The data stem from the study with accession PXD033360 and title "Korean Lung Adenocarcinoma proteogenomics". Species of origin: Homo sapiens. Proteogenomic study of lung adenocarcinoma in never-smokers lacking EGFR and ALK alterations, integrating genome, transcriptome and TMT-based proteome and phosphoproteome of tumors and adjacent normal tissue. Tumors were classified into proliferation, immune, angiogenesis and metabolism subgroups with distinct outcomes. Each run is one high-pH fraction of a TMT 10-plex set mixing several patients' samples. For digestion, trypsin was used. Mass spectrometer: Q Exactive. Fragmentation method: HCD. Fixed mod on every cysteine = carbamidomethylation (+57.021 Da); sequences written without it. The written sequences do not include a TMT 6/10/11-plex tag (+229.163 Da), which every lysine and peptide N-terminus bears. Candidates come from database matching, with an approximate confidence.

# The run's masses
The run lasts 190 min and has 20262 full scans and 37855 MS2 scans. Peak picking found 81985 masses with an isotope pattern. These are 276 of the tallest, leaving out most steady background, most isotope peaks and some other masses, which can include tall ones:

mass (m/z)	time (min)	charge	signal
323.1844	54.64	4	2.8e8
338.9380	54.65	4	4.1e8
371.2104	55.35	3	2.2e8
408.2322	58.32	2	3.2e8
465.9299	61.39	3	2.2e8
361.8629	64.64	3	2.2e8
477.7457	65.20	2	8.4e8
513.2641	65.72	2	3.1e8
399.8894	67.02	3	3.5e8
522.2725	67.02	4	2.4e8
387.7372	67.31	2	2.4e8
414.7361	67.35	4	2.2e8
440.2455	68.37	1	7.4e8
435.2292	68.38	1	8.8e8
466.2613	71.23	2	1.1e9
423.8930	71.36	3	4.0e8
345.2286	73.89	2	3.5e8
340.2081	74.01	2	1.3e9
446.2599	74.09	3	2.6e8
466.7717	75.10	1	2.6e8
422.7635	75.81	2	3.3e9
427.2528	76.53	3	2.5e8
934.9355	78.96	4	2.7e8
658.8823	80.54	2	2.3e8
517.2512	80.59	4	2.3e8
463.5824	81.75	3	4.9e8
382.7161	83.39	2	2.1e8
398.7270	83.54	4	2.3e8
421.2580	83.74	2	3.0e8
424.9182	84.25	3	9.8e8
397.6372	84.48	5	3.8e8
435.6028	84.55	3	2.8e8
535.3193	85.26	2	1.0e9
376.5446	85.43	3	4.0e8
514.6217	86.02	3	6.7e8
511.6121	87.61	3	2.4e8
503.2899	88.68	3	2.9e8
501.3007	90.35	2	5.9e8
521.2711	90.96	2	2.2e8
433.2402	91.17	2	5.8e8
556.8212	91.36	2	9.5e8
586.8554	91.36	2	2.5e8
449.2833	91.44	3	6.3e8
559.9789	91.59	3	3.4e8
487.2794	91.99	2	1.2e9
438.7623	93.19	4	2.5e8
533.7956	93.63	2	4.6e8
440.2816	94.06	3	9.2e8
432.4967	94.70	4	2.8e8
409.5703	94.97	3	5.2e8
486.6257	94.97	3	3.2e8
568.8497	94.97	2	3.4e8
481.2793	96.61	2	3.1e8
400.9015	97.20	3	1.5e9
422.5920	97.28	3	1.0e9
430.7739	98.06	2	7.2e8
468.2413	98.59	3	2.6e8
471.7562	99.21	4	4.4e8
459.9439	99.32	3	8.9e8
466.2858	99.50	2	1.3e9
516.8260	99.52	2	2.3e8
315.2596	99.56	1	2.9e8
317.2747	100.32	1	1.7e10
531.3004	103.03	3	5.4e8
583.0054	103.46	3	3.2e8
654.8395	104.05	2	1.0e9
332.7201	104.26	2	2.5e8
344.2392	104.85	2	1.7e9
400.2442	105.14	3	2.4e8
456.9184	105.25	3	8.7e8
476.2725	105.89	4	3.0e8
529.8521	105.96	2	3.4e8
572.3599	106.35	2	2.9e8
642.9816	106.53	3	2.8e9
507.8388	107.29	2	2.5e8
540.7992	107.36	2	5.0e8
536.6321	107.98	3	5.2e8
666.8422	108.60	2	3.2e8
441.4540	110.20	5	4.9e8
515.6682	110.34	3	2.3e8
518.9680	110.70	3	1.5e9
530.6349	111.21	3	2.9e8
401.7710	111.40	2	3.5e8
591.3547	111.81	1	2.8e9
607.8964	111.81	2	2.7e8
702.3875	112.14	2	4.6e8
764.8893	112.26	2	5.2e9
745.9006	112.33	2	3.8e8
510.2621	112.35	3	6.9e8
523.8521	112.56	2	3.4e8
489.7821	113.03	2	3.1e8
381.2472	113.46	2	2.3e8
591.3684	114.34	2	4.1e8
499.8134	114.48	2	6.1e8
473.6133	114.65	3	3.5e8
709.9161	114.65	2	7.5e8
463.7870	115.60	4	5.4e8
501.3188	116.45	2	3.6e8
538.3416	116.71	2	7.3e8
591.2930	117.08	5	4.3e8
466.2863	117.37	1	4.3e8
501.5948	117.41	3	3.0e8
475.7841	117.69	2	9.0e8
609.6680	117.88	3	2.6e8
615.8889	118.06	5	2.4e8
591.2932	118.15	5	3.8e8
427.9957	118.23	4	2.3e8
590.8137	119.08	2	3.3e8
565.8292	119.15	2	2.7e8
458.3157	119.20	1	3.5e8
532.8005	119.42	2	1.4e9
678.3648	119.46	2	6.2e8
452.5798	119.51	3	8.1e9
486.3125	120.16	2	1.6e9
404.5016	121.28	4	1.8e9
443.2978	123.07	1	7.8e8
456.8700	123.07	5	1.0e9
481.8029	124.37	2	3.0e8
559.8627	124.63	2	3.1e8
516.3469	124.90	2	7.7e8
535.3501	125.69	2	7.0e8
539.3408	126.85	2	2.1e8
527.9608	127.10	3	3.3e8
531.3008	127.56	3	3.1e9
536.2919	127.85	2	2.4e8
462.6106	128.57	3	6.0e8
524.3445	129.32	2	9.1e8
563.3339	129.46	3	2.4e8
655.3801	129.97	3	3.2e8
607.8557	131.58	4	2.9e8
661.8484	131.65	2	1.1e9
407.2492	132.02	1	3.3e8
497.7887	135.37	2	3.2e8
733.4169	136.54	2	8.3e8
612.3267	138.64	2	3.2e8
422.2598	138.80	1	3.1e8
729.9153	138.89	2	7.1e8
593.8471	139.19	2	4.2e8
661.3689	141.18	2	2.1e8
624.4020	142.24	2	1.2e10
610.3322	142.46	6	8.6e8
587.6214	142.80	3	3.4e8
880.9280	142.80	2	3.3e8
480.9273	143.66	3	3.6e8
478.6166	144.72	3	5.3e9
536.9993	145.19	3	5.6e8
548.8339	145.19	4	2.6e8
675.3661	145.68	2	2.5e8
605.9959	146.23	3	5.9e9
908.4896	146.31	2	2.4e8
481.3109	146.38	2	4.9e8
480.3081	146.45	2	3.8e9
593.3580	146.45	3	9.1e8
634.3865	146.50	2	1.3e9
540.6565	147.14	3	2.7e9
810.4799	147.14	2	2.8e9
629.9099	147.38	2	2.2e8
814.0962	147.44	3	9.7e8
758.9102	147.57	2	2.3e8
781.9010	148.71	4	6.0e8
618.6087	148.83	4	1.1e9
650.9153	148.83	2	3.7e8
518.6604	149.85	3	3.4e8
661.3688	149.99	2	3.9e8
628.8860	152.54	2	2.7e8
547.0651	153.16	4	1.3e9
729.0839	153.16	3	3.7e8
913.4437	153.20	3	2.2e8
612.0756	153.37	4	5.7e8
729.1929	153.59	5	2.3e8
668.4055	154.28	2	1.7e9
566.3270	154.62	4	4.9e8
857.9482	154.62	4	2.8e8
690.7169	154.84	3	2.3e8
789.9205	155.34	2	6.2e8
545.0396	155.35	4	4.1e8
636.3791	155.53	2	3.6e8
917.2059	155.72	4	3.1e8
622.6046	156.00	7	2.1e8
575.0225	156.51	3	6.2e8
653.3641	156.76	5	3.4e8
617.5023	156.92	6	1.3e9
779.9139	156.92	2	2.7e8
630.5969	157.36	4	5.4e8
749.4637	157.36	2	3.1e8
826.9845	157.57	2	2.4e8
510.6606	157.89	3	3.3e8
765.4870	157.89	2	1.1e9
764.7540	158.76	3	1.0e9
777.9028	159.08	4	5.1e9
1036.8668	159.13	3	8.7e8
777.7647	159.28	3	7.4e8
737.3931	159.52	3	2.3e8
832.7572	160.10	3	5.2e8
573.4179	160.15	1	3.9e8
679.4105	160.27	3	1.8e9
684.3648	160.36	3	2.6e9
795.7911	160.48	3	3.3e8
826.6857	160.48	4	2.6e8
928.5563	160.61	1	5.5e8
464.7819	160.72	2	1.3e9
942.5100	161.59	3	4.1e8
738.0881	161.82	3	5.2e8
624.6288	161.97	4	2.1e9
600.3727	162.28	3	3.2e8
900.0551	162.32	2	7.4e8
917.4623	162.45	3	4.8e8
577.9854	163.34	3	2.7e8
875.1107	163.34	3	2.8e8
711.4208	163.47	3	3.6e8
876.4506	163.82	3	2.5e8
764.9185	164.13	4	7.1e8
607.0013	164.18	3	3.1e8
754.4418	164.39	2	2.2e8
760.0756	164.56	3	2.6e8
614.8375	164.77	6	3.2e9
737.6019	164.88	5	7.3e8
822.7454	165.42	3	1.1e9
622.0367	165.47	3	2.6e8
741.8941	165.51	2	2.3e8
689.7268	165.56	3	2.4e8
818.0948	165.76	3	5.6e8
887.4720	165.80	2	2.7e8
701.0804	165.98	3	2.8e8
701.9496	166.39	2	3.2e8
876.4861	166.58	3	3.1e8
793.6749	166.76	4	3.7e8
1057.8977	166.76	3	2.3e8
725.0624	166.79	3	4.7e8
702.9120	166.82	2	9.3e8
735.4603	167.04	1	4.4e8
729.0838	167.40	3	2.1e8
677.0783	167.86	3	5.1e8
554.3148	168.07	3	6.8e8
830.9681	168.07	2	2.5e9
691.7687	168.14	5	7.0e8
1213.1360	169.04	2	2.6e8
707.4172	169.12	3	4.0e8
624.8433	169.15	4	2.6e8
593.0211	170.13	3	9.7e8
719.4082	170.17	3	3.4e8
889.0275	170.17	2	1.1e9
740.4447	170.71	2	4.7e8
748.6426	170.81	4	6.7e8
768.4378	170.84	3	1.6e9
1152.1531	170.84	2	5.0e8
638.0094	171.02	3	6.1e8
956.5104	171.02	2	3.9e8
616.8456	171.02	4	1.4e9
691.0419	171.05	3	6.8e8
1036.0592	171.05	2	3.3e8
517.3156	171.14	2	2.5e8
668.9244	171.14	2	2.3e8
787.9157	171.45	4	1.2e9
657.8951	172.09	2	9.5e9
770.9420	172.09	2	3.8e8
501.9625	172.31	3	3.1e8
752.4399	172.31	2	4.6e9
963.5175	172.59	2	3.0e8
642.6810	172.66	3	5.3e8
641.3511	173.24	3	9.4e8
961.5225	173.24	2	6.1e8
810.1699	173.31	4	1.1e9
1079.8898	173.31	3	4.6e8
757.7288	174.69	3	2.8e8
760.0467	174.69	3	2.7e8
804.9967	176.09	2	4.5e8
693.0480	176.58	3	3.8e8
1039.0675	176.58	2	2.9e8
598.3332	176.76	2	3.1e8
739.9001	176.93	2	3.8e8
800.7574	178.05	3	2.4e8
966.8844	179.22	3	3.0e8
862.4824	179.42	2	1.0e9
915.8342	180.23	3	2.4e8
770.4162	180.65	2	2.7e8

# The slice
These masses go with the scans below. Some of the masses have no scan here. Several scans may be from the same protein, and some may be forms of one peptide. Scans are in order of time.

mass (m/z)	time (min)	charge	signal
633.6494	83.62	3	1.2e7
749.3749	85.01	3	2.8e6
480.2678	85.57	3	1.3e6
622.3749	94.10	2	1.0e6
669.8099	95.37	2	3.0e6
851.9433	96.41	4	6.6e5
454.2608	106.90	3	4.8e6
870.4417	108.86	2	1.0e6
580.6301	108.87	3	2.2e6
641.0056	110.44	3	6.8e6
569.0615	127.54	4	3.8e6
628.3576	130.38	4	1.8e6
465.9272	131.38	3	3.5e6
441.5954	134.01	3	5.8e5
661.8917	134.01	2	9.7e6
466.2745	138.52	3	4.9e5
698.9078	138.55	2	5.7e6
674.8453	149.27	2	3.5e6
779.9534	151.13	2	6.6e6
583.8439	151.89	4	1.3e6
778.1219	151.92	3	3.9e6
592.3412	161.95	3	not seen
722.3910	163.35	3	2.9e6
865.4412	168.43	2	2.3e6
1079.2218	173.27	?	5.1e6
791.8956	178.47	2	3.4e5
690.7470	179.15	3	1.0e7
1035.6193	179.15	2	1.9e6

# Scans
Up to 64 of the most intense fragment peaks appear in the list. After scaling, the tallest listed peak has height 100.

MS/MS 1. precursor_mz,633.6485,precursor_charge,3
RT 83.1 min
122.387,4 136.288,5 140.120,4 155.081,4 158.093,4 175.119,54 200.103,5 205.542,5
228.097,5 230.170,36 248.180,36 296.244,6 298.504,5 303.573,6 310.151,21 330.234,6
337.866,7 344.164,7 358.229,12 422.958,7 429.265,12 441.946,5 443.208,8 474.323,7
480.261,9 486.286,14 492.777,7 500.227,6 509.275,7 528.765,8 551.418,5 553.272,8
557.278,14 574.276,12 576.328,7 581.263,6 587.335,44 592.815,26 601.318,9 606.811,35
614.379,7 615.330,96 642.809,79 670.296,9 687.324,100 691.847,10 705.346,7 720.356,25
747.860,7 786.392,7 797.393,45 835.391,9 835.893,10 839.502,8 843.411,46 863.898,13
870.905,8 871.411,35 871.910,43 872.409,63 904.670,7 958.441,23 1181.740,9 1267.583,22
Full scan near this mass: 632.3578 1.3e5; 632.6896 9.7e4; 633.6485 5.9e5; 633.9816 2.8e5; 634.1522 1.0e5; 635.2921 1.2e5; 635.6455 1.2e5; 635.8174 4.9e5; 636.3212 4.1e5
Top hit: GAAGEP(+15.99)GRDGVP(+15.99)GGPGMR
Confidence: 70%
Other contenders: another sequence or form (confidence 30%)
Protein: Collagen alpha-1(III) chain (COL3A1, P02461), if the peptide is right
What each peak is: 687.324 y7, 615.330 b5, 642.809 y13^2+, 175.119 y1, 843.411 y9, 797.393 b16^2+, 587.335 a5, 230.170 intact tag, 606.811 b11^2+, 720.356 b14^2+, 958.441 y10, 1267.583 y13-17, 557.278 b10^2+, 486.286 b4, 358.229 b2, 429.265 b3, 574.276 y6, 691.847 b13^2+, 670.296 y7-17, 528.765 b9^2+, 443.208 y4-17, 344.164 y7^2+, 786.392 y8, 500.227 y5-17, 330.234 a2, 200.103 int. AAG, 228.097 int. P(+15.99)GG, 158.093 y1-17, 155.081 int. GP

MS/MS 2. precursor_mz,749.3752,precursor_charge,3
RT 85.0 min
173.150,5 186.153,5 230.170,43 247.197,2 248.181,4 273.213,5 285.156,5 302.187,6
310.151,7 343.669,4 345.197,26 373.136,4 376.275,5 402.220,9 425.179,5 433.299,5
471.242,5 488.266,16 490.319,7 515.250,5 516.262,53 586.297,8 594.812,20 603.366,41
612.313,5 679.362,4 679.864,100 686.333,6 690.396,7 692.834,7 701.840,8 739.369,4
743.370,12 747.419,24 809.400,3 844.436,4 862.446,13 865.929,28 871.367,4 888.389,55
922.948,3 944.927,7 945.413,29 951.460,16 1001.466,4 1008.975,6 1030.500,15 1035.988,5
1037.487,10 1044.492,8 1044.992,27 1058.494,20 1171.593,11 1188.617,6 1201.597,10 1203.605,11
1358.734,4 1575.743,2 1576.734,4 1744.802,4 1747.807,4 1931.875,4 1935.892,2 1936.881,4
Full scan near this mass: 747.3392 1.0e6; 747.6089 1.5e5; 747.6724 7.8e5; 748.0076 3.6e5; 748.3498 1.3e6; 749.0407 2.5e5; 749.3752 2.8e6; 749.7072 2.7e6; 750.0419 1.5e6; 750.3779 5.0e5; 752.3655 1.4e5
Top hit: DGNP(+15.99)GSDGLP(+15.99)GRDGSP(+15.99)GGK
Confidence: 75%
Other contenders: another sequence or form (confidence 25%)
Protein: Collagen alpha-1(III) chain (COL3A1, P02461), if the peptide is right
What each peak is: 679.864 y12^2+, 888.389 b7, 516.262 b3, 230.170 intact tag, 603.366 y4, 945.413 b8, 865.929 y16^2+, 345.197 b1, 747.419 y6, 1058.494 b9, 594.812 y10^2+, 488.266 a3, 951.460 y18^2+, 1030.500 a9, 862.446 y7, 743.370 parent-18^3+, 1171.593 y10-17, 402.220 b2, 586.297 y10-17^2+, 692.834 b12^2+, 690.396 y5, 490.319 y3, 302.187 y4^2+, 1188.617 y10, 686.333 b5, 433.299 y2, 376.275 y1, 844.436 y7-18, 871.367 b7-17, 1358.734 y12, 373.136 int. P(+15.99)GSD, 922.948 y17^2+, 809.400 y15^2+

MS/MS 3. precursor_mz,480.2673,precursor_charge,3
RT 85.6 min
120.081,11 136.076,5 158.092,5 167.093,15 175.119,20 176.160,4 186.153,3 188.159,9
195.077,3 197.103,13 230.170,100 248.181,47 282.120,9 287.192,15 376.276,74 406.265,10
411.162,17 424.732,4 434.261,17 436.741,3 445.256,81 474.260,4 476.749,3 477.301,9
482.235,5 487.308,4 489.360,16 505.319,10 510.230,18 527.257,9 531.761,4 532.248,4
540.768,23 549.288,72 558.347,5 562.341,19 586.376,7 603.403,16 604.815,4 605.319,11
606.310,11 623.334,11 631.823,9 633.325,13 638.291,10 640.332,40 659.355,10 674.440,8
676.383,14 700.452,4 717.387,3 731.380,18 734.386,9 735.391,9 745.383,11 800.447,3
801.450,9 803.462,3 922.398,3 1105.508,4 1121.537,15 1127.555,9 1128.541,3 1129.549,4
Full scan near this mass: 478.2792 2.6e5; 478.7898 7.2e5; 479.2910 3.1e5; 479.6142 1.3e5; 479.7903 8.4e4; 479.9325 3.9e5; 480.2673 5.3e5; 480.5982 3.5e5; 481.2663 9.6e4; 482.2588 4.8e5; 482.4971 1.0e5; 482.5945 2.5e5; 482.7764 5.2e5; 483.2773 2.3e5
Top hit: GFDGRNGEK at M+1
Confidence: 99%
Protein: Collagen alpha-1(III) chain (COL3A1, P02461)
What each peak is: 230.170 intact tag, 445.256 y6^2+, 376.276 y1, 549.288 b3, 562.341 y3, 434.261 b2, 287.192 b1, 676.383 y4, 120.081 Imm-F, 606.310 b4, 745.383 b5-17, 505.319 y2, 406.265 a2, 659.355 y4-17, 474.260 parent-17^3+, 487.308 y2-18, 531.761 b8^2+, 436.741 y6-17^2+

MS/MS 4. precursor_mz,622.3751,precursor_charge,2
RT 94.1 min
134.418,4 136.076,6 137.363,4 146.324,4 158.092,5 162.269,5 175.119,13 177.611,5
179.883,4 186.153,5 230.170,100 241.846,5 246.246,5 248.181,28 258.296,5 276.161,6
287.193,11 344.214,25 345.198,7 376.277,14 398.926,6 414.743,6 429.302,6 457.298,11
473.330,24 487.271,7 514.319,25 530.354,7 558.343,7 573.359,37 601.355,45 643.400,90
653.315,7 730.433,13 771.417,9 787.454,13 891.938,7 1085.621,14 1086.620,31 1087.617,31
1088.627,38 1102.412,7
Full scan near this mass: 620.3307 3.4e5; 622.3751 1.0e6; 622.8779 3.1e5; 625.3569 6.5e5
Top hit: GGLGSP(+15.99)GPK
Confidence: 90%
Protein: Collagen alpha-1(III) chain (COL3A1, P02461)
What each peak is: 230.170 intact tag, 643.400 y4, 601.355 b5, 573.359 a5, 514.319 b4, 344.214 b2, 473.330 y2, 376.277 y1, 787.454 y6, 730.433 y5, 457.298 b3, 287.193 b1, 771.417 b7, 530.354 y3, 429.302 a3

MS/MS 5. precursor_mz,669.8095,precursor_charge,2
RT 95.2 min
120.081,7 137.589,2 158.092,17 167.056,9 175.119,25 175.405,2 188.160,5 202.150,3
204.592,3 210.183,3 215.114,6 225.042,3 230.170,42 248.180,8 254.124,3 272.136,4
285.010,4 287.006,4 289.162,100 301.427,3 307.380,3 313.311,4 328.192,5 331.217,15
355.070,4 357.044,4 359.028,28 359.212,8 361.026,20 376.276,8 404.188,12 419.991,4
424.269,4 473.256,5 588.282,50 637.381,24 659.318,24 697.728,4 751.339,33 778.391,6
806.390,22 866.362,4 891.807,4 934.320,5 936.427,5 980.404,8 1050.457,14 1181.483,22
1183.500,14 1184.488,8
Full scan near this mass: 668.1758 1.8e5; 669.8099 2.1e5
Top hit: ENDAFEDGGR
Confidence: 99%
Protein: Optineurin (OPTN, Q96CV9)
What each peak is: 289.162 y3, 588.282 b3, 230.170 intact tag, 751.339 y7, 175.119 y1, 659.318 b4, 806.390 b5, 158.092 y1-17, 331.217 a1, 1050.457 b7, 404.188 y4, 359.212 b1, 980.404 y9, 120.081 Imm-F, 215.114 y2-17, 778.391 a5, 473.256 b2, 866.362 y8, 272.136 y3-17

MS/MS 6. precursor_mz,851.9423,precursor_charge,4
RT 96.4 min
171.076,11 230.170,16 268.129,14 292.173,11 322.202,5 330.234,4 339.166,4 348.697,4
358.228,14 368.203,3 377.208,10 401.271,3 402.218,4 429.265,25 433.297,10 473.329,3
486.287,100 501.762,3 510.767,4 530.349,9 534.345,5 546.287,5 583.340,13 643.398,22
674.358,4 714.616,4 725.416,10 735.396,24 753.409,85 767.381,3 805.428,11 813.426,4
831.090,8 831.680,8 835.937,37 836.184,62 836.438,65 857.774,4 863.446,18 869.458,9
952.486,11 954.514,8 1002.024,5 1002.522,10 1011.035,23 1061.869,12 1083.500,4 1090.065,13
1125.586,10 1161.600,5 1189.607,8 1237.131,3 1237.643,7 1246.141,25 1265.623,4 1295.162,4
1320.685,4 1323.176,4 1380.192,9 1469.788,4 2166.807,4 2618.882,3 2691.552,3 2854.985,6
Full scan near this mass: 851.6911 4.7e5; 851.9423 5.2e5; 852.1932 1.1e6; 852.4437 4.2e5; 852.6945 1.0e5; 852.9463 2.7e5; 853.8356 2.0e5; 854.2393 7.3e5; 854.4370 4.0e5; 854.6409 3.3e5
Top hit: GAAGPP(+15.99)GPP(+15.99)GAAGTP(+15.99)GLQGM(+15.99)P(+15.99)GERGGLGSP(+15.99)GPK
Confidence: 35%
Other contenders: another sequence or form (confidence 65%)
Protein: Collagen alpha-1(III) chain (COL3A1, P02461), if the peptide is right
What each peak is: 486.287 b4, 753.409 b7, 836.438 parent-64^4+ 2nd isotope, 836.184 parent-64^4+ isotope, 835.937 parent-64^4+, 429.265 b3, 735.396 y13^2+, 643.398 y4, 230.170 intact tag, 268.129 int. GPP(+15.99), 358.228 b2, 583.340 b5, 1002.522 b10-18, 725.416 a7, 530.349 y3, 322.202 y4^2+, 1469.788 y13, 1320.685 b14, 330.234 a2, 339.166 int. AGPP(+15.99), 401.271 a3, 473.329 y2

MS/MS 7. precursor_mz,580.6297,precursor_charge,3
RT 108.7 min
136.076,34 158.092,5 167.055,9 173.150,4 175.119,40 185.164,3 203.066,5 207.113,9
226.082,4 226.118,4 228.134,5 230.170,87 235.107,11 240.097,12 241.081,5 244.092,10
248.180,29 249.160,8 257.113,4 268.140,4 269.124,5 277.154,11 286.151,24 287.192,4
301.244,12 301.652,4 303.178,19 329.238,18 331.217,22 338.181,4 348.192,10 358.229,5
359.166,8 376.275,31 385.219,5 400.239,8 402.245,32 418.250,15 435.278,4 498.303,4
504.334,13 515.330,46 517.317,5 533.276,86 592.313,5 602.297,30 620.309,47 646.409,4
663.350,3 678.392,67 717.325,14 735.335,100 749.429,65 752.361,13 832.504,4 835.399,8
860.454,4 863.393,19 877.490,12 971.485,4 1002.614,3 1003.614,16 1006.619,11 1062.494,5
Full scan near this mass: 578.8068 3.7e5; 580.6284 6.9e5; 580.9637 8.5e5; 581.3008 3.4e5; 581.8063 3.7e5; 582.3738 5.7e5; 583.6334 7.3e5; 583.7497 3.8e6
Top hit: TSDSDQQAYLVQR
Confidence: 99%
Protein: Optineurin (OPTN, Q96CV9)
What each peak is: 735.335 b5, 230.170 intact tag, 533.276 b3, 678.392 y5, 749.429 y6, 620.309 b4, 515.330 y4, 175.119 y1, 136.076 Imm-Y, 402.245 y3, 602.297 b4-18, 286.151 y2-17, 331.217 b1, 303.178 y2, 863.393 b6, 418.250 b2, 717.325 b5-18, 877.490 y7, 235.107 int. AY, 277.154 int. YL, 348.192 int. AYL, 244.092 int. DQ, 207.113 int. AY-28, 835.399 a6, 249.160 int. YL-28, 400.239 b2-18, 228.134 int. VQ, 203.066 int. SD, 385.219 y3-17, 158.092 y1-17, 592.313 a4, 1062.494 b8, 498.303 y4-17, 860.454 y7-17

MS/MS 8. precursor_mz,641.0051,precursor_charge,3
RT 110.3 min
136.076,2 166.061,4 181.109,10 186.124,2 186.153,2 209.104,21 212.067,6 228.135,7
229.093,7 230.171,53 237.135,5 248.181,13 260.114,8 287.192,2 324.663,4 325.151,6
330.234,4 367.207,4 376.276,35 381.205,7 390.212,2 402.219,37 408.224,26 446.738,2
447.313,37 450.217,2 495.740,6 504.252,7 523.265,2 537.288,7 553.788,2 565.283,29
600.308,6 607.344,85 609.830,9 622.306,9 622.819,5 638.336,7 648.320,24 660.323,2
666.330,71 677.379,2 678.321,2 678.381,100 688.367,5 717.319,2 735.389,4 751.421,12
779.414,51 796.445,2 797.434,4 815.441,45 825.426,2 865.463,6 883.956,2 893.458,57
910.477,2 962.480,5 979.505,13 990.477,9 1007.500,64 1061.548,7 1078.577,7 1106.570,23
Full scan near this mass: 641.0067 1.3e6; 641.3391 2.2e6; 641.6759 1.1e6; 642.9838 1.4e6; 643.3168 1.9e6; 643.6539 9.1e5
Top hit: GDYTLNNVHACAK
Confidence: 99%
Protein: Complement component C8 beta chain (C8B, P07358)
What each peak is: 678.381 y4, 607.344 y3, 666.330 b4, 1007.500 b7, 893.458 b6, 230.171 intact tag, 779.414 b5, 815.441 y5, 447.313 y2, 402.219 b2, 376.276 y1, 565.283 b3, 408.224 y5^2+, 648.320 b4-18, 1106.570 b8, 209.104 int. HA, 979.505 a7, 751.421 a5, 181.109 int. HA-28, 990.477 b7-17, 1078.577 a8, 638.336 a4, 229.093 int. NN, 228.135 int. LN, 537.288 a3, 865.463 a6, 237.135 int. VH, 136.076 Imm-Y, 287.192 b1

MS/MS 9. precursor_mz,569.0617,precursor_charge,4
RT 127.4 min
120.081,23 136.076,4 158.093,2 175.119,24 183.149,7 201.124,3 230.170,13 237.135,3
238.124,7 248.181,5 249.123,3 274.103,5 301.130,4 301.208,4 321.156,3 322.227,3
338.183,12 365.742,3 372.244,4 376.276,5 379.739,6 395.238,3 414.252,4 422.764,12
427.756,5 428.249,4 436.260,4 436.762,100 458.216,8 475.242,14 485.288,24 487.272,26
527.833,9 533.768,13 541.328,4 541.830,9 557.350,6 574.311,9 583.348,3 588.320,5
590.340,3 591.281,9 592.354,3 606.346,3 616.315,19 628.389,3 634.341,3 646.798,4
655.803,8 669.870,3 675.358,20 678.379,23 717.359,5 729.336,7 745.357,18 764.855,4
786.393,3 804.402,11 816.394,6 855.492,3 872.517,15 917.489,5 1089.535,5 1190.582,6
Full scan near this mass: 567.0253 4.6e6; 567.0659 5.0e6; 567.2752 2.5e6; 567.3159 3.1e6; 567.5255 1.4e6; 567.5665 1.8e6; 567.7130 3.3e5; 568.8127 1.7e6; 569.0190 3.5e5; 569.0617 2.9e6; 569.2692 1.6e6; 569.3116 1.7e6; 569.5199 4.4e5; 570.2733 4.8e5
Top hit: RATISNPITGDLETVHYR at M+1
Confidence: 99%
Protein: Prolyl 4-hydroxylase subunit alpha-1 (P4HA1, P13674)
What each peak is: 436.762 b6^2+, 175.119 y1, 485.288 b7^2+, 678.379 b11^2+, 675.358 y5, 872.517 b6, 475.242 y3, 230.170 intact tag, 338.183 y2, 804.402 y6, 541.830 b8^2+, 574.311 y4, 458.216 y3-17, 238.124 y3^2+, 1190.582 y10, 379.739 b5^2+, 427.756 b6-18^2+, 274.103 int. TGD, 1089.535 y9, 917.489 y7, 428.249 b6-17^2+, 541.328 b3-17, 136.076 Imm-Y, 301.130 int. HY, 592.354 b9^2+, 786.393 y6-18, 669.870 b11-17^2+, 237.135 int. VH, 855.492 b6-17, 583.348 b9-18^2+, 201.124 int. IS, 321.156 y2-17, 158.093 y1-17

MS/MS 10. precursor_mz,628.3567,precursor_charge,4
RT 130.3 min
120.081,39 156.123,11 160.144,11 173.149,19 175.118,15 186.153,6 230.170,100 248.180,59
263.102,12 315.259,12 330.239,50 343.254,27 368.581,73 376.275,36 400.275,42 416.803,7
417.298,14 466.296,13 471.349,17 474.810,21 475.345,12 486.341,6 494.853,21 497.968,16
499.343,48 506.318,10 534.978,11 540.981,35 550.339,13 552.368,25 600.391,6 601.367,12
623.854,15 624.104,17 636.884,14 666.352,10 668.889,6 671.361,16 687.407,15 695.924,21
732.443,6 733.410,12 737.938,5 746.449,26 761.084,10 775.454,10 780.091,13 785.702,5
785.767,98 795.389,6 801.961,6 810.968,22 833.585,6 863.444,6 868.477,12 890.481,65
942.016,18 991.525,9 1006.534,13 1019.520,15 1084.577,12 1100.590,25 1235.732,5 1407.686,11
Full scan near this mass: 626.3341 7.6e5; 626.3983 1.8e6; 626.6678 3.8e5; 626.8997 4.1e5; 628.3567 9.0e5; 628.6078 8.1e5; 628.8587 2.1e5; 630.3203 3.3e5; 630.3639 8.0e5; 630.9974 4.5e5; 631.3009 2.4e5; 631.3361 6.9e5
Top hit: LGVEFDETTADDRKVK
Confidence: 99%
Protein: Fatty acid-binding protein, heart (FABP3, P05413)
What each peak is: 230.170 intact tag, 368.581 y5^3+, 890.481 b6, 330.239 y4^3+, 499.343 b3, 400.275 b2, 120.081 Imm-F, 376.275 y1, 540.981 y10^3+, 343.254 b1, 746.449 y9^2+, 552.368 y5^2+, 810.968 y10^2+, 494.853 y4^2+, 695.924 y8^2+, 942.016 y12^2+, 471.349 a3, 624.104 parent-17^4+, 497.968 y9^3+, 671.361 y13^3+, 1019.520 b7, 623.854 parent-18^4+, 687.407 y8-17^2+, 636.884 y7-17^2+, 1006.534 y13^2+, 868.477 y11^2+, 263.102 int. FD, 315.259 a1, 1084.577 y15^2+, 475.345 y2, 601.367 y6-17^2+, 1407.686 b11, 775.454 b5, 991.525 a7, 416.803 y3^2+, 486.341 y4-17^2+, 801.961 y10-18^2+, 737.938 y9-17^2+

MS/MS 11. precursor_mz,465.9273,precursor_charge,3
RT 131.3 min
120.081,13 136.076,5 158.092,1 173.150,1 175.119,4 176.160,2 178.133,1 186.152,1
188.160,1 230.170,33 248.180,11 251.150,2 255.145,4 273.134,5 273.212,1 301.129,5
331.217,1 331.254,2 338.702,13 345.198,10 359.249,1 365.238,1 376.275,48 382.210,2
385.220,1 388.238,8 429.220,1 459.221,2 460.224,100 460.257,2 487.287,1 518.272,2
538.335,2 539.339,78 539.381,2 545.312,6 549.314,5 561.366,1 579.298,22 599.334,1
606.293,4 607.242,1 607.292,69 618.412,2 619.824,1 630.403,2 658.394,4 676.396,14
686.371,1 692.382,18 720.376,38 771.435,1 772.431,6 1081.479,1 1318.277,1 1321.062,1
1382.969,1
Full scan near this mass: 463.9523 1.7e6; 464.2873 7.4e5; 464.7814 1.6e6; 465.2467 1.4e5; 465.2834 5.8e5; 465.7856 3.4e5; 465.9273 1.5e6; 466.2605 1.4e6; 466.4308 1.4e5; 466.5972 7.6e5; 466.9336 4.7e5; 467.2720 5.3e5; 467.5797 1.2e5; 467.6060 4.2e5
Top hit: DDFLHYK
Confidence: 99%
Protein: Dipeptidyl peptidase 1 (CTSC, P53634)
What each peak is: 460.224 b2, 539.339 y2, 607.292 b3, 376.275 y1, 720.376 b4, 230.170 intact tag, 579.298 a3, 692.382 a4, 676.396 y3, 338.702 y3^2+, 120.081 Imm-F, 345.198 b1, 136.076 Imm-Y, 273.134 int. HY-28, 301.129 int. HY, 251.150 int. LH, 359.249 y1-17, 429.220 b5^2+

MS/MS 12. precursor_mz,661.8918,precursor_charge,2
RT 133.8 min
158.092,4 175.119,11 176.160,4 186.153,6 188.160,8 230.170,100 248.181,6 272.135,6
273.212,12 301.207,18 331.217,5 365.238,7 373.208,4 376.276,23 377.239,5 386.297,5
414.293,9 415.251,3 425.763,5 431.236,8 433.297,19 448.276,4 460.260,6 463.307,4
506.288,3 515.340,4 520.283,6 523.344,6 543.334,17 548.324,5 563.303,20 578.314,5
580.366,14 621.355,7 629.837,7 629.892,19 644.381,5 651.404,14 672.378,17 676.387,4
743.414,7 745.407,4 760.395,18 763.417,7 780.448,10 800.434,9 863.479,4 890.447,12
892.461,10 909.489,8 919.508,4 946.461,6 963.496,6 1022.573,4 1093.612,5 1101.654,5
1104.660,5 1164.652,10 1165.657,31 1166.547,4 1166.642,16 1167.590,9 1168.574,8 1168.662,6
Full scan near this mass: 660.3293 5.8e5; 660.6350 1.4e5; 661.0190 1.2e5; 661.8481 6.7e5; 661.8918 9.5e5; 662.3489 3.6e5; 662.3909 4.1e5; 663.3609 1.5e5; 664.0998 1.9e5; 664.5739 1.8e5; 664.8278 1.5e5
Top hit: ALEEAGFK
Confidence: 99%
Protein: Calpain-2 catalytic subunit (CAPN2, P17655)
What each peak is: 230.170 intact tag, 376.276 y1, 301.207 b1, 672.378 b4, 543.334 b3, 580.366 y3, 651.404 y4, 273.212 a1, 780.448 y5, 892.461 y6-17, 800.434 b6, 414.293 b2, 909.489 y6, 743.414 b5, 763.417 y5-17, 523.344 y2, 644.381 a4, 386.297 a2, 515.340 a3, 1022.573 y7
Likely co-fragmented peptide: FADLSEAANR/2 at m/z 661.85, with 175.119 y1, 431.236 y4, 448.276 b2, 563.303 b3, 676.387 b4, 760.395 y7, 946.461 y9, 963.496 b7

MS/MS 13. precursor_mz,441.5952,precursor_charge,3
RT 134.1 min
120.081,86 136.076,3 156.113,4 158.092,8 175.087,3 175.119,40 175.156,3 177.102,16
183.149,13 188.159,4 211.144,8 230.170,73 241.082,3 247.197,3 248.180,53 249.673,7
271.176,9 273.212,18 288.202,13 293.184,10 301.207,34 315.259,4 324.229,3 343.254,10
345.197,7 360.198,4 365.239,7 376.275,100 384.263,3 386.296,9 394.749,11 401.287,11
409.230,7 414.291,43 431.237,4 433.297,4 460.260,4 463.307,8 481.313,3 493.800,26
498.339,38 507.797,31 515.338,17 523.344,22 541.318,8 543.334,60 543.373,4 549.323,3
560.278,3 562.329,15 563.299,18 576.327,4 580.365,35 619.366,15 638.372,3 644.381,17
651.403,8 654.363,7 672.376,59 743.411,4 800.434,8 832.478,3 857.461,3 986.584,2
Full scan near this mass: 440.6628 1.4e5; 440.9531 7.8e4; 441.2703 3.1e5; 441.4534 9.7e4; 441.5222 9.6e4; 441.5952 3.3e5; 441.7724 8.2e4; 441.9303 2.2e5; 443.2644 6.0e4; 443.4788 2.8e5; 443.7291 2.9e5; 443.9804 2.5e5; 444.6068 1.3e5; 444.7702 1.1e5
The same neutral mass as scan 12, in a different charge state and at about the same time. The peaks in common include that scan's b3, b4, b5, b6, y1, y2, y3 and y4.
Top hit: ALEEAGFK
Confidence: 99%
Protein: Calpain-2 catalytic subunit (CAPN2, P17655)
What each peak is: 376.275 y1, 120.081 Imm-F, 230.170 intact tag, 543.334 b3, 672.376 b4, 414.291 b2, 580.365 y3, 301.207 b1, 523.344 y2, 273.212 a1, 644.381 a4, 515.338 a3, 386.296 a2, 651.403 y4, 800.434 b6, 654.363 b4-18, 743.411 b5

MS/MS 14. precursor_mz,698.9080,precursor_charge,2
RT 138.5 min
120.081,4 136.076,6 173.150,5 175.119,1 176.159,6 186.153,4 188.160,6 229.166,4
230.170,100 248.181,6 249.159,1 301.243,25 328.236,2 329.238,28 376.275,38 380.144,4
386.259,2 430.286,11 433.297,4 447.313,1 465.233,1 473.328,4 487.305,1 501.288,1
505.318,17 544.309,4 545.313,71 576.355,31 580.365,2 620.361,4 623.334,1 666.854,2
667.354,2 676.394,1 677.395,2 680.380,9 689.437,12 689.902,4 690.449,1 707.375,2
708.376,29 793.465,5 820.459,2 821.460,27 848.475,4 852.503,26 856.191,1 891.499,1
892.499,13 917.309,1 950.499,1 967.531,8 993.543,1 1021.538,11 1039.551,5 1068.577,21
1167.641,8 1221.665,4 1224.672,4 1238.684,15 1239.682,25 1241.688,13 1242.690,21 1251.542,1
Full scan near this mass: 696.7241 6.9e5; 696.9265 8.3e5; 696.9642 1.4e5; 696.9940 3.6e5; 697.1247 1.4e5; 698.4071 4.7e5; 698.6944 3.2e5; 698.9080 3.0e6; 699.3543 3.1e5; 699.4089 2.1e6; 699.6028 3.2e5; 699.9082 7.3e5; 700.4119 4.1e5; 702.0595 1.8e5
Top hit: VTDYIAEK
Confidence: 99%
Protein: Exocyst complex component 7 (EXOC7, Q9UPT5)
What each peak is: 230.170 intact tag, 545.313 b3, 376.275 y1, 576.355 y3, 708.376 b4, 329.238 b1, 821.460 b5, 852.503 y5, 301.243 a1, 1068.577 y7, 505.318 y2, 892.499 b6, 689.437 y4, 430.286 b2, 1021.538 b7, 680.380 a4, 967.531 y6, 136.076 Imm-Y, 793.465 a5, 689.902 parent-18^2+, 380.144 int. TDY, 487.305 y2-18, 993.543 a7, 950.499 y6-17

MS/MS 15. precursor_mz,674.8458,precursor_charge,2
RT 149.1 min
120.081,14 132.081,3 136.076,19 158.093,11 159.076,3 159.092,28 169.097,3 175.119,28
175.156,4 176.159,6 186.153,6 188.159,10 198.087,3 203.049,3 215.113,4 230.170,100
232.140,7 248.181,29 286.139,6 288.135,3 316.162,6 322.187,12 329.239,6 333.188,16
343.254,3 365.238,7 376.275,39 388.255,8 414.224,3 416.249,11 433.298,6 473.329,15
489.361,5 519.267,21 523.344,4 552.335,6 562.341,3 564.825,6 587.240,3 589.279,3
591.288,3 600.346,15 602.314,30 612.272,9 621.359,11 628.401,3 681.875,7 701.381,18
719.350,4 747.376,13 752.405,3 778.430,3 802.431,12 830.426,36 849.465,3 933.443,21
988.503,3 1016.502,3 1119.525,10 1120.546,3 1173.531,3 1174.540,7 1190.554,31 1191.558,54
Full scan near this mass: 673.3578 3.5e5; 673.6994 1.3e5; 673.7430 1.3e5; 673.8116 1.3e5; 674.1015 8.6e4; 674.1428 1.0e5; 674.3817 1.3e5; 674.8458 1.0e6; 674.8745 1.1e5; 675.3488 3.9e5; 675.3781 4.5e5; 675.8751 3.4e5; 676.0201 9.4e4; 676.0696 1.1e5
Top hit: WGEVEWTGR
Confidence: 99%
Protein: Calpain-2 catalytic subunit (CAPN2, P17655)
What each peak is: 230.170 intact tag, 830.426 b5, 602.314 b3, 159.092 Imm-W, 175.119 y1, 933.443 y8, 519.267 y4, 701.381 b4, 333.188 y3, 747.376 y6, 802.431 a5, 158.093 y1-17, 416.249 b1, 388.255 a1, 232.140 y2, 286.139 int. GEV, 316.162 y3-17, 215.113 y2-17, 988.503 a6, 1016.502 b6

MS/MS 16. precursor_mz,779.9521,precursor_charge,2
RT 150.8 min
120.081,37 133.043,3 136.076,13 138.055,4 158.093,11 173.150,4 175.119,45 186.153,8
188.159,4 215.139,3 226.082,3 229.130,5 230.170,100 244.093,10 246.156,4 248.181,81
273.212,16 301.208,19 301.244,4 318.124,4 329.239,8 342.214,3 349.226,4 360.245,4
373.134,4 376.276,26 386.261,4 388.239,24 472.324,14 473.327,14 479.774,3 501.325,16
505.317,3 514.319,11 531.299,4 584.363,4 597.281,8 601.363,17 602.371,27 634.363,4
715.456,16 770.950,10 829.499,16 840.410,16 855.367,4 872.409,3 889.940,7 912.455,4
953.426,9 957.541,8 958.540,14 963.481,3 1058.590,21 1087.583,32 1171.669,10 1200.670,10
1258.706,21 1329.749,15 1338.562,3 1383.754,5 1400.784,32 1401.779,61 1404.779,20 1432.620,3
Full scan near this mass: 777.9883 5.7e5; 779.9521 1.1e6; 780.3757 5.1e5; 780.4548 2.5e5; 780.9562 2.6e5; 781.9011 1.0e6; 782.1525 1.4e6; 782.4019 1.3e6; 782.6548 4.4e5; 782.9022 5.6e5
Top hit: ASLTLNEEILAR
Confidence: 99%
Protein: Calpain-2 catalytic subunit (CAPN2, P17655)
What each peak is: 230.170 intact tag, 175.119 y1, 1087.583 b8, 602.371 b4, 388.239 b2, 1258.706 y11, 1058.590 y9, 301.208 b1, 601.363 y5, 273.212 a1, 715.456 b5, 829.499 b6, 501.325 b3, 473.327 a3, 472.324 y4, 958.540 b7, 158.093 y1-17, 1171.669 y10, 770.950 parent-18^2+, 244.093 int. NE, 1200.670 b9, 957.541 y8, 229.130 y2-17, 584.363 b4-18, 373.134 int. NEE, 246.156 y2, 360.245 a2, 342.214 y3-17, 226.082 int. NE-18, 215.139 int. LT

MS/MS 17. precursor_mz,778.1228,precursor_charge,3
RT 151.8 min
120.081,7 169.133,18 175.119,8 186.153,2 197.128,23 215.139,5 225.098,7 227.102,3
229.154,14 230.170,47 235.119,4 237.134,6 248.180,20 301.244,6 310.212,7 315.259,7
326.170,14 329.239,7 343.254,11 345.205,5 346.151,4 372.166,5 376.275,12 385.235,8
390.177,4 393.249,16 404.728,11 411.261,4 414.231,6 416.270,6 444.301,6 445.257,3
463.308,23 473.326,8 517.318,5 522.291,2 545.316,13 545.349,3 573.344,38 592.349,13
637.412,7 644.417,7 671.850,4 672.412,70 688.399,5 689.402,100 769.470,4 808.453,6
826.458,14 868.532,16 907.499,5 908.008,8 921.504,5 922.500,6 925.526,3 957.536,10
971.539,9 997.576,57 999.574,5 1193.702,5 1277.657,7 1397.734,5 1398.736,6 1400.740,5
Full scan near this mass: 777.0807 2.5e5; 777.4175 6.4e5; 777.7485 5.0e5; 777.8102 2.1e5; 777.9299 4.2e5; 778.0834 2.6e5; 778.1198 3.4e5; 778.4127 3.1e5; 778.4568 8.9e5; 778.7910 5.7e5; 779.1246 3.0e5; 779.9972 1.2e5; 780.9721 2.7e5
Top hit: LTEVPVEPVLTVHPESK
Confidence: 99%
Protein: Pinin (PNN, Q9H307)
What each peak is: 689.402 y4, 672.412 b4, 997.576 b7, 230.170 intact tag, 573.344 b3, 197.128 int. VP, 463.308 y2, 169.133 int. VP-28, 868.532 b6, 326.170 int. EVP, 826.458 y5, 592.349 y3, 376.275 y1, 343.254 b1, 404.728 y5-18^2+, 315.259 a1, 310.212 int. PVL, 644.417 a4, 237.134 int. VH, 444.301 b2, 808.453 y5-18, 215.139 int. LT, 1193.702 b9, 345.205 y4^2+, 235.119 int. HP, 769.470 b5, 411.261 int. PVLT, 545.349 a3, 925.526 y6, 227.102 int. EP, 522.291 int. PVEPV

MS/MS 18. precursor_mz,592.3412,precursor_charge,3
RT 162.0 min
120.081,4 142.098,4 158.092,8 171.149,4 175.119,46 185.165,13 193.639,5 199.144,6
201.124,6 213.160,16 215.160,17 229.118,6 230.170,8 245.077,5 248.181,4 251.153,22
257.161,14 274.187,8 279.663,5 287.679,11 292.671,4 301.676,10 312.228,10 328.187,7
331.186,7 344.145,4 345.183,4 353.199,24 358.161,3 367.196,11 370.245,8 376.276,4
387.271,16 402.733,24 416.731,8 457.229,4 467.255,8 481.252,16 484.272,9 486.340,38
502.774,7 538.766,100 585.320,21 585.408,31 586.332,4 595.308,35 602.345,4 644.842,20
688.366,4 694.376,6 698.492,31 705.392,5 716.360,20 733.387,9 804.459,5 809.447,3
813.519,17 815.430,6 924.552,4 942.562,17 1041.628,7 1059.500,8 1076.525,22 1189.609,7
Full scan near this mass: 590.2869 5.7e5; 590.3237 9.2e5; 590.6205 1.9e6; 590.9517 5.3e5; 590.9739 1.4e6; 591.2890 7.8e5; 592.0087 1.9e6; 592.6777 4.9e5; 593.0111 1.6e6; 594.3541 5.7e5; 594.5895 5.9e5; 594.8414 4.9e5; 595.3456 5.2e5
Top hit: RDTMVEDLVVLVR at M+1
Confidence: 99%
Protein: Complement component C8 beta chain (C8B, P07358)
What each peak is: 538.766 b7^2+, 175.119 y1, 486.340 y4, 595.308 b8^2+, 585.408 y5, 698.492 y6, 251.153 b2^2+, 1076.525 b7, 585.320 b3-17, 716.360 b4-17, 644.842 b9^2+, 813.519 y7, 942.562 y8, 387.271 y3, 481.252 b6^2+, 213.160 int. LV, 257.161 y2-17, 185.165 int. LV-28, 367.196 b4^2+, 312.228 int. LVV, 301.676 b3^2+, 484.272 b2-17, 733.387 b4, 230.170 intact tag, 1059.500 b7-17, 370.245 y3-17, 274.187 y2, 416.731 b5^2+, 158.092 y1-17, 1189.609 b8, 328.187 int. DLV, 1041.628 y9, 229.118 int. VE, 694.376 b10^2+, 201.124 int. VE-28, 199.144 int. VV, 815.430 b5-17, 193.639 b1^2+, 705.392 a4, 245.077 int. ED, 586.332 parent-17^3+, 292.671 b3-18^2+, 171.149 int. VV-28, 924.552 y8-18, 457.229 int. VEDL, 602.345 b3, 344.145 int. VED, 358.161 int. EDL

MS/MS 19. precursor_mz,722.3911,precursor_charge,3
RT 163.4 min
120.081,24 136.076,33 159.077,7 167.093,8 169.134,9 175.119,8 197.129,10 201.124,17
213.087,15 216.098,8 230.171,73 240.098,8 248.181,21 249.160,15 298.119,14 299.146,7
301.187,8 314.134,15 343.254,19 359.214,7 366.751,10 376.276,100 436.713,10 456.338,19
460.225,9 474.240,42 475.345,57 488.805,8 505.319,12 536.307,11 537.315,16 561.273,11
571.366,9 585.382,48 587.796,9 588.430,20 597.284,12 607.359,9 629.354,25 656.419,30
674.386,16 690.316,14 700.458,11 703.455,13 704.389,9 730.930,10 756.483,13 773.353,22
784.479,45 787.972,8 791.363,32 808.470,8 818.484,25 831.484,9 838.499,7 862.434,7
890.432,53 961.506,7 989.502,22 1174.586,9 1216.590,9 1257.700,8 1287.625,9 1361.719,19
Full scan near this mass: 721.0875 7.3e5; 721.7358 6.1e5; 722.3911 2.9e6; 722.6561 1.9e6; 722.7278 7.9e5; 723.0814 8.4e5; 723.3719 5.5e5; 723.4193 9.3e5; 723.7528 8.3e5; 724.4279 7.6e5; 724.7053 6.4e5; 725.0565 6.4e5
Top hit: EN(+0.98)SETVVTGSLDDLVK
Confidence: 99%
Protein: Superkiller complex protein 8 (SKIC8, Q9GZS3)
What each peak is: 376.276 y1, 230.171 intact tag, 475.345 y2, 890.432 b6, 474.240 b2, 791.363 b5, 818.484 y5, 773.353 b5-18, 989.502 b7, 588.430 y3, 690.316 b4, 703.455 y4, 561.273 b3, 1216.590 b10-18, 961.506 a7, 862.434 a6, 359.214 b1

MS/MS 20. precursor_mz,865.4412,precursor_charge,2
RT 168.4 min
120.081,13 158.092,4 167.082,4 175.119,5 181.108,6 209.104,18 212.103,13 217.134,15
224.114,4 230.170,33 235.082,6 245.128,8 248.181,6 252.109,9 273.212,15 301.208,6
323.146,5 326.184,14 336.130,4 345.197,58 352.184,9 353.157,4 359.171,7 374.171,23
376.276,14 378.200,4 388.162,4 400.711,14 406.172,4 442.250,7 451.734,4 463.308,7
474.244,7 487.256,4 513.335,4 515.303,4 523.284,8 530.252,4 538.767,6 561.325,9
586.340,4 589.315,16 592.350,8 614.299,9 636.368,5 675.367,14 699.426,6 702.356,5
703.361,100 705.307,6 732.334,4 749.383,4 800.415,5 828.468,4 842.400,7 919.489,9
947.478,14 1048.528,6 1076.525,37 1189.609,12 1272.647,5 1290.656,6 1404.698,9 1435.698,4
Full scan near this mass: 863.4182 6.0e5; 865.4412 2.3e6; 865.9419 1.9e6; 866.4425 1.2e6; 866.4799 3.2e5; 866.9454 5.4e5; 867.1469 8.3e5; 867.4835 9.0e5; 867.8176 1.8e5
Top hit: DPFNPFELTNHAV
Confidence: 99%
Protein: Dipeptidyl peptidase 1 (CTSC, P53634)
What each peak is: 703.361 b4, 345.197 b1, 1076.525 b7, 230.170 intact tag, 374.171 int. PFE, 209.104 int. HA, 589.315 b3, 217.134 int. PF-28, 675.367 a4, 947.478 b6, 326.184 y3, 120.081 Imm-F, 212.103 int. NP, 1189.609 b8, 561.325 a3, 252.109 int. NH, 919.489 a6, 1404.698 b10, 245.128 int. PF, 442.250 b2, 359.171 int. PFN, 1048.528 a7, 181.108 int. HA-28, 1290.656 b9, 800.415 b5, 323.146 int. NHA, 1272.647 b9-18, 224.114 int. NH-28, 353.157 int. TNH, 487.256 int. PFEL, 732.334 int. PFNPFE

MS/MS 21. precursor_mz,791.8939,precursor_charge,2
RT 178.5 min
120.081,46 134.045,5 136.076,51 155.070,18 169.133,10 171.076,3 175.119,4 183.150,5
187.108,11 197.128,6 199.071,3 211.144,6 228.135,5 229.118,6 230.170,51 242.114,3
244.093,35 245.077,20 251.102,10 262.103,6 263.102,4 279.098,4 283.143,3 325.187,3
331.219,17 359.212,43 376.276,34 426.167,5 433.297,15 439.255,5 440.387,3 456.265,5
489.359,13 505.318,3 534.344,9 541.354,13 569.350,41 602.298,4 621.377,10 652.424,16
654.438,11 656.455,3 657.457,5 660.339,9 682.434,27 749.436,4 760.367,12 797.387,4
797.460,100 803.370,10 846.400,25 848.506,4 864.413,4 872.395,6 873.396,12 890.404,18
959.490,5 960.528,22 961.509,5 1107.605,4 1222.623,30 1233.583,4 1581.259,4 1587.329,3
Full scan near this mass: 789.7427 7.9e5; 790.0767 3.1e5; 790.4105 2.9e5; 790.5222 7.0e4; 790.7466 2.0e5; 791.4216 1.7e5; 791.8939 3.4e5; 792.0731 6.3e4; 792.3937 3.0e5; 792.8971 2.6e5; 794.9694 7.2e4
Top hit: EPIIDYFDVQD
Confidence: 99%
Protein: Transcriptional repressor NF-X1 (NFX1, Q12986)
What each peak is: 797.460 b5, 230.170 intact tag, 136.076 Imm-Y, 120.081 Imm-F, 359.212 b1, 569.350 b3, 244.093 y2-18, 1222.623 b8, 682.434 b4, 960.528 b6, 245.077 y2-17, 331.219 a1, 541.354 a3, 654.438 a4, 251.102 int. DY-28, 229.118 int. ID, 262.103 y2, 211.144 int. PI, 456.265 b2, 426.167 int. DYF, 134.045 y1, 439.255 int. PIID, 228.135 int. VQ, 183.150 int. PI-28, 279.098 int. DY, 263.102 int. FD

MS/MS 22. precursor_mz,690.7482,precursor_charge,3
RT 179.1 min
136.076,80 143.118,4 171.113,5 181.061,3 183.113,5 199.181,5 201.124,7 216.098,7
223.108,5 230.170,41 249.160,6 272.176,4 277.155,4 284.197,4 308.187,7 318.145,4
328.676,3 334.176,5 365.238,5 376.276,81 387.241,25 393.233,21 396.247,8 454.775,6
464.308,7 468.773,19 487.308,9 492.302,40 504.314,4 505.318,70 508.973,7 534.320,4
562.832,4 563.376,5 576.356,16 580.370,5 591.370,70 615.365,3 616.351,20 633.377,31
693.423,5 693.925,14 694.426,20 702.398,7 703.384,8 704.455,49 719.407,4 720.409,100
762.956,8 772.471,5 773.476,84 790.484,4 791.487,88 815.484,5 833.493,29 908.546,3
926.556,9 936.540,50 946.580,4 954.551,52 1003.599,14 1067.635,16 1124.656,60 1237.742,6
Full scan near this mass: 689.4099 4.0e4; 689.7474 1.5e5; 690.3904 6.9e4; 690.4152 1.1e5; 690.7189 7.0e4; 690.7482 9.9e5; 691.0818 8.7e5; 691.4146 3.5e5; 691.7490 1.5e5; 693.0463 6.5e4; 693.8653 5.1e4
Top hit: YVVLSYLGLLSQEK
Confidence: 99%
Protein: Bcl-2-like protein 13 (BCL2L13, Q9BXK5)
What each peak is: 720.409 y4, 791.487 b5, 773.476 b5-18, 376.276 y1, 136.076 Imm-Y, 591.370 b3, 505.318 y2, 1124.656 b8, 954.551 b6, 936.540 b6-18, 704.455 b4, 230.170 intact tag, 492.302 b2, 633.377 y3, 833.493 y5, 393.233 b1, 616.351 y3-17, 1067.635 b7, 1003.599 y7, 926.556 a6, 487.308 y2-18, 703.384 y4-17, 216.098 int. SQ, 308.187 y3-18^2+, 201.124 int. LS, 464.308 a2, 702.398 y4-18, 249.160 int. YL-28, 1237.742 b9, 183.113 int. LS-18, 815.484 y5-18, 334.176 int. YLG, 365.238 a1, 563.376 a3, 171.113 int. LG, 143.118 int. LG-28, 946.580 y6, 277.155 int. YL, 284.197 int. LGL, 615.365 y3-18

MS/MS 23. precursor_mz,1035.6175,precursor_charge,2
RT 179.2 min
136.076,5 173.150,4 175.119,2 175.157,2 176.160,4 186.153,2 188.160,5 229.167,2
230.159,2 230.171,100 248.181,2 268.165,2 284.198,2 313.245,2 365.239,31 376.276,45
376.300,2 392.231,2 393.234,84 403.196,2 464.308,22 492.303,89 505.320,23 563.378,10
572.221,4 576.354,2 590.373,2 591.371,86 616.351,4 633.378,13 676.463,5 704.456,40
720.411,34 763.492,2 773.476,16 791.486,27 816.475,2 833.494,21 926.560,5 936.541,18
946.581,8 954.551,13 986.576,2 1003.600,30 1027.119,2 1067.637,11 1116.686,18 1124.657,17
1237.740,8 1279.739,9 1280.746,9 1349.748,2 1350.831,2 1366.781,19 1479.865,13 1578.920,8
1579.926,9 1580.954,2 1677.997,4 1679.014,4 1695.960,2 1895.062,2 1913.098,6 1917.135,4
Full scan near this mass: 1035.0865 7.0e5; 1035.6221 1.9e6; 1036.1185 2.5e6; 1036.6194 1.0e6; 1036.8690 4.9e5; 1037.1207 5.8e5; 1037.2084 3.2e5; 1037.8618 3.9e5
The same neutral mass as scan 22, in a different charge state and at about the same time. Shared peaks include that scan's b9, y1, y2, y3, y4, y5, y6 and y7.
Top hit: YVVLSYLGLLSQEK
Confidence: 99%
Protein: Bcl-2-like protein 13 (BCL2L13, Q9BXK5)
What each peak is: 230.171 intact tag, 492.303 b2, 591.371 b3, 393.234 b1, 376.276 y1, 704.456 b4, 720.411 y4, 365.239 a1, 1003.600 y7, 791.486 b5, 505.320 y2, 464.308 a2, 833.494 y5, 1366.781 y10, 936.541 b6-18, 1116.686 y8, 1124.657 b8, 773.476 b5-18, 1479.865 y11, 954.551 b6, 633.378 y3, 1067.637 b7, 563.378 a3, 1280.746 y9 isotope, 1579.926 y12 isotope, 1279.739 y9, 1578.920 y12, 1237.740 b9, 946.581 y6, 676.463 a4, 926.560 a6, 136.076 Imm-Y, 1679.014 y13 isotope, 616.351 y3-17, 1677.997 y13, 763.492 a5, 1350.831 b10, 986.576 y7-17, 1349.748 y10-17, 816.475 y5-17, 284.198 int. LGL

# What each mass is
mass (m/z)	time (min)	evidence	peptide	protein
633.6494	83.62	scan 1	GAAGEP(+15.99)GRDGVP(+15.99)GGPGMR (uncertain)	COL3A1, if the peptide is right
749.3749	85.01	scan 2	DGNP(+15.99)GSDGLP(+15.99)GRDGSP(+15.99)GGK (uncertain)	COL3A1, if the peptide is right
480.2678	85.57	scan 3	GFDGRNGEK at M+1	COL3A1
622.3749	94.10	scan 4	GGLGSP(+15.99)GPK	COL3A1
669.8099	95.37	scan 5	ENDAFEDGGR	OPTN
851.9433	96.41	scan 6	GAAGPP(+15.99)GPP(+15.99)GAAGTP(+15.99)GLQGM(+15.99)P(+15.99)GERGGLGSP(+15.99)GPK (only a guess)	COL3A1, if the peptide is right
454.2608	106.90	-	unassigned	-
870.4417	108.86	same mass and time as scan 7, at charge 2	TSDSDQQAYLVQR	OPTN
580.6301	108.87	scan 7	TSDSDQQAYLVQR	OPTN
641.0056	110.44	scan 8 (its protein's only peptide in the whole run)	GDYTLNNVHACAK	C8B (rests on one peptide)
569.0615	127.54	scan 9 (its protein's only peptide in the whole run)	RATISNPITGDLETVHYR at M+1	P4HA1 (rests on one peptide)
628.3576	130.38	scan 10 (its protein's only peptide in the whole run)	LGVEFDETTADDRKVK	FABP3 (rests on one peptide)
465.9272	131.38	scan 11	DDFLHYK	CTSC
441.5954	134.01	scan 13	ALEEAGFK	CAPN2
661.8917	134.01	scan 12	ALEEAGFK	CAPN2
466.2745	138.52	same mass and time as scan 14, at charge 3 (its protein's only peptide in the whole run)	VTDYIAEK	EXOC7 (rests on one peptide)
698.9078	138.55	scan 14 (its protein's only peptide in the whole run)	VTDYIAEK	EXOC7 (rests on one peptide)
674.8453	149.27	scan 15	WGEVEWTGR	CAPN2
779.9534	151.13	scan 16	ASLTLNEEILAR	CAPN2
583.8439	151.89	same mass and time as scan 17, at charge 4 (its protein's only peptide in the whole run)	LTEVPVEPVLTVHPESK	PNN (rests on one peptide)
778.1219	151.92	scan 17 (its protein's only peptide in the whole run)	LTEVPVEPVLTVHPESK	PNN (rests on one peptide)
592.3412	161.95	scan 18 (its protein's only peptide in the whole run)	RDTMVEDLVVLVR at M+1	C8B (rests on one peptide)
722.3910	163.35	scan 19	EN(+0.98)SETVVTGSLDDLVK	SKIC8
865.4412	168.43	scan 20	DPFNPFELTNHAV	CTSC
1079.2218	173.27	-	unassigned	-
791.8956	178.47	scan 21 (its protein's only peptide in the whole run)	EPIIDYFDVQD	NFX1 (rests on one peptide)
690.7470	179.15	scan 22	YVVLSYLGLLSQEK	BCL2L13
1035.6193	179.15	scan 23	YVVLSYLGLLSQEK	BCL2L13

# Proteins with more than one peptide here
- Scans 3 and 4: 2 peptides of Collagen alpha-1(III) chain (COL3A1, P02461). These scans cover residues 267-275 and 732-740 of its 1466 residues. Scans 1, 2 and 6 may belong here too.
- Scans 5 and 7: 2 peptides of Optineurin (OPTN, Q96CV9). These scans cover residues 502-511 and 525-537 of its 577 residues.
- Scans 8 and 18: 2 peptides of Complement component C8 beta chain (C8B, P07358). These scans cover residues 368-380 and 416-428 of its 591 residues.
- Scans 11 and 20: 2 peptides of Dipeptidyl peptidase 1 (CTSC, P53634). These scans cover residues 378-384 and 395-407 of its 463 residues.
- Scans 12, 13, 15 and 16: 3 peptides of Calpain-2 catalytic subunit (CAPN2, P17655). These scans cover residues 112-123, 288-296 and 630-637 of its 700 residues.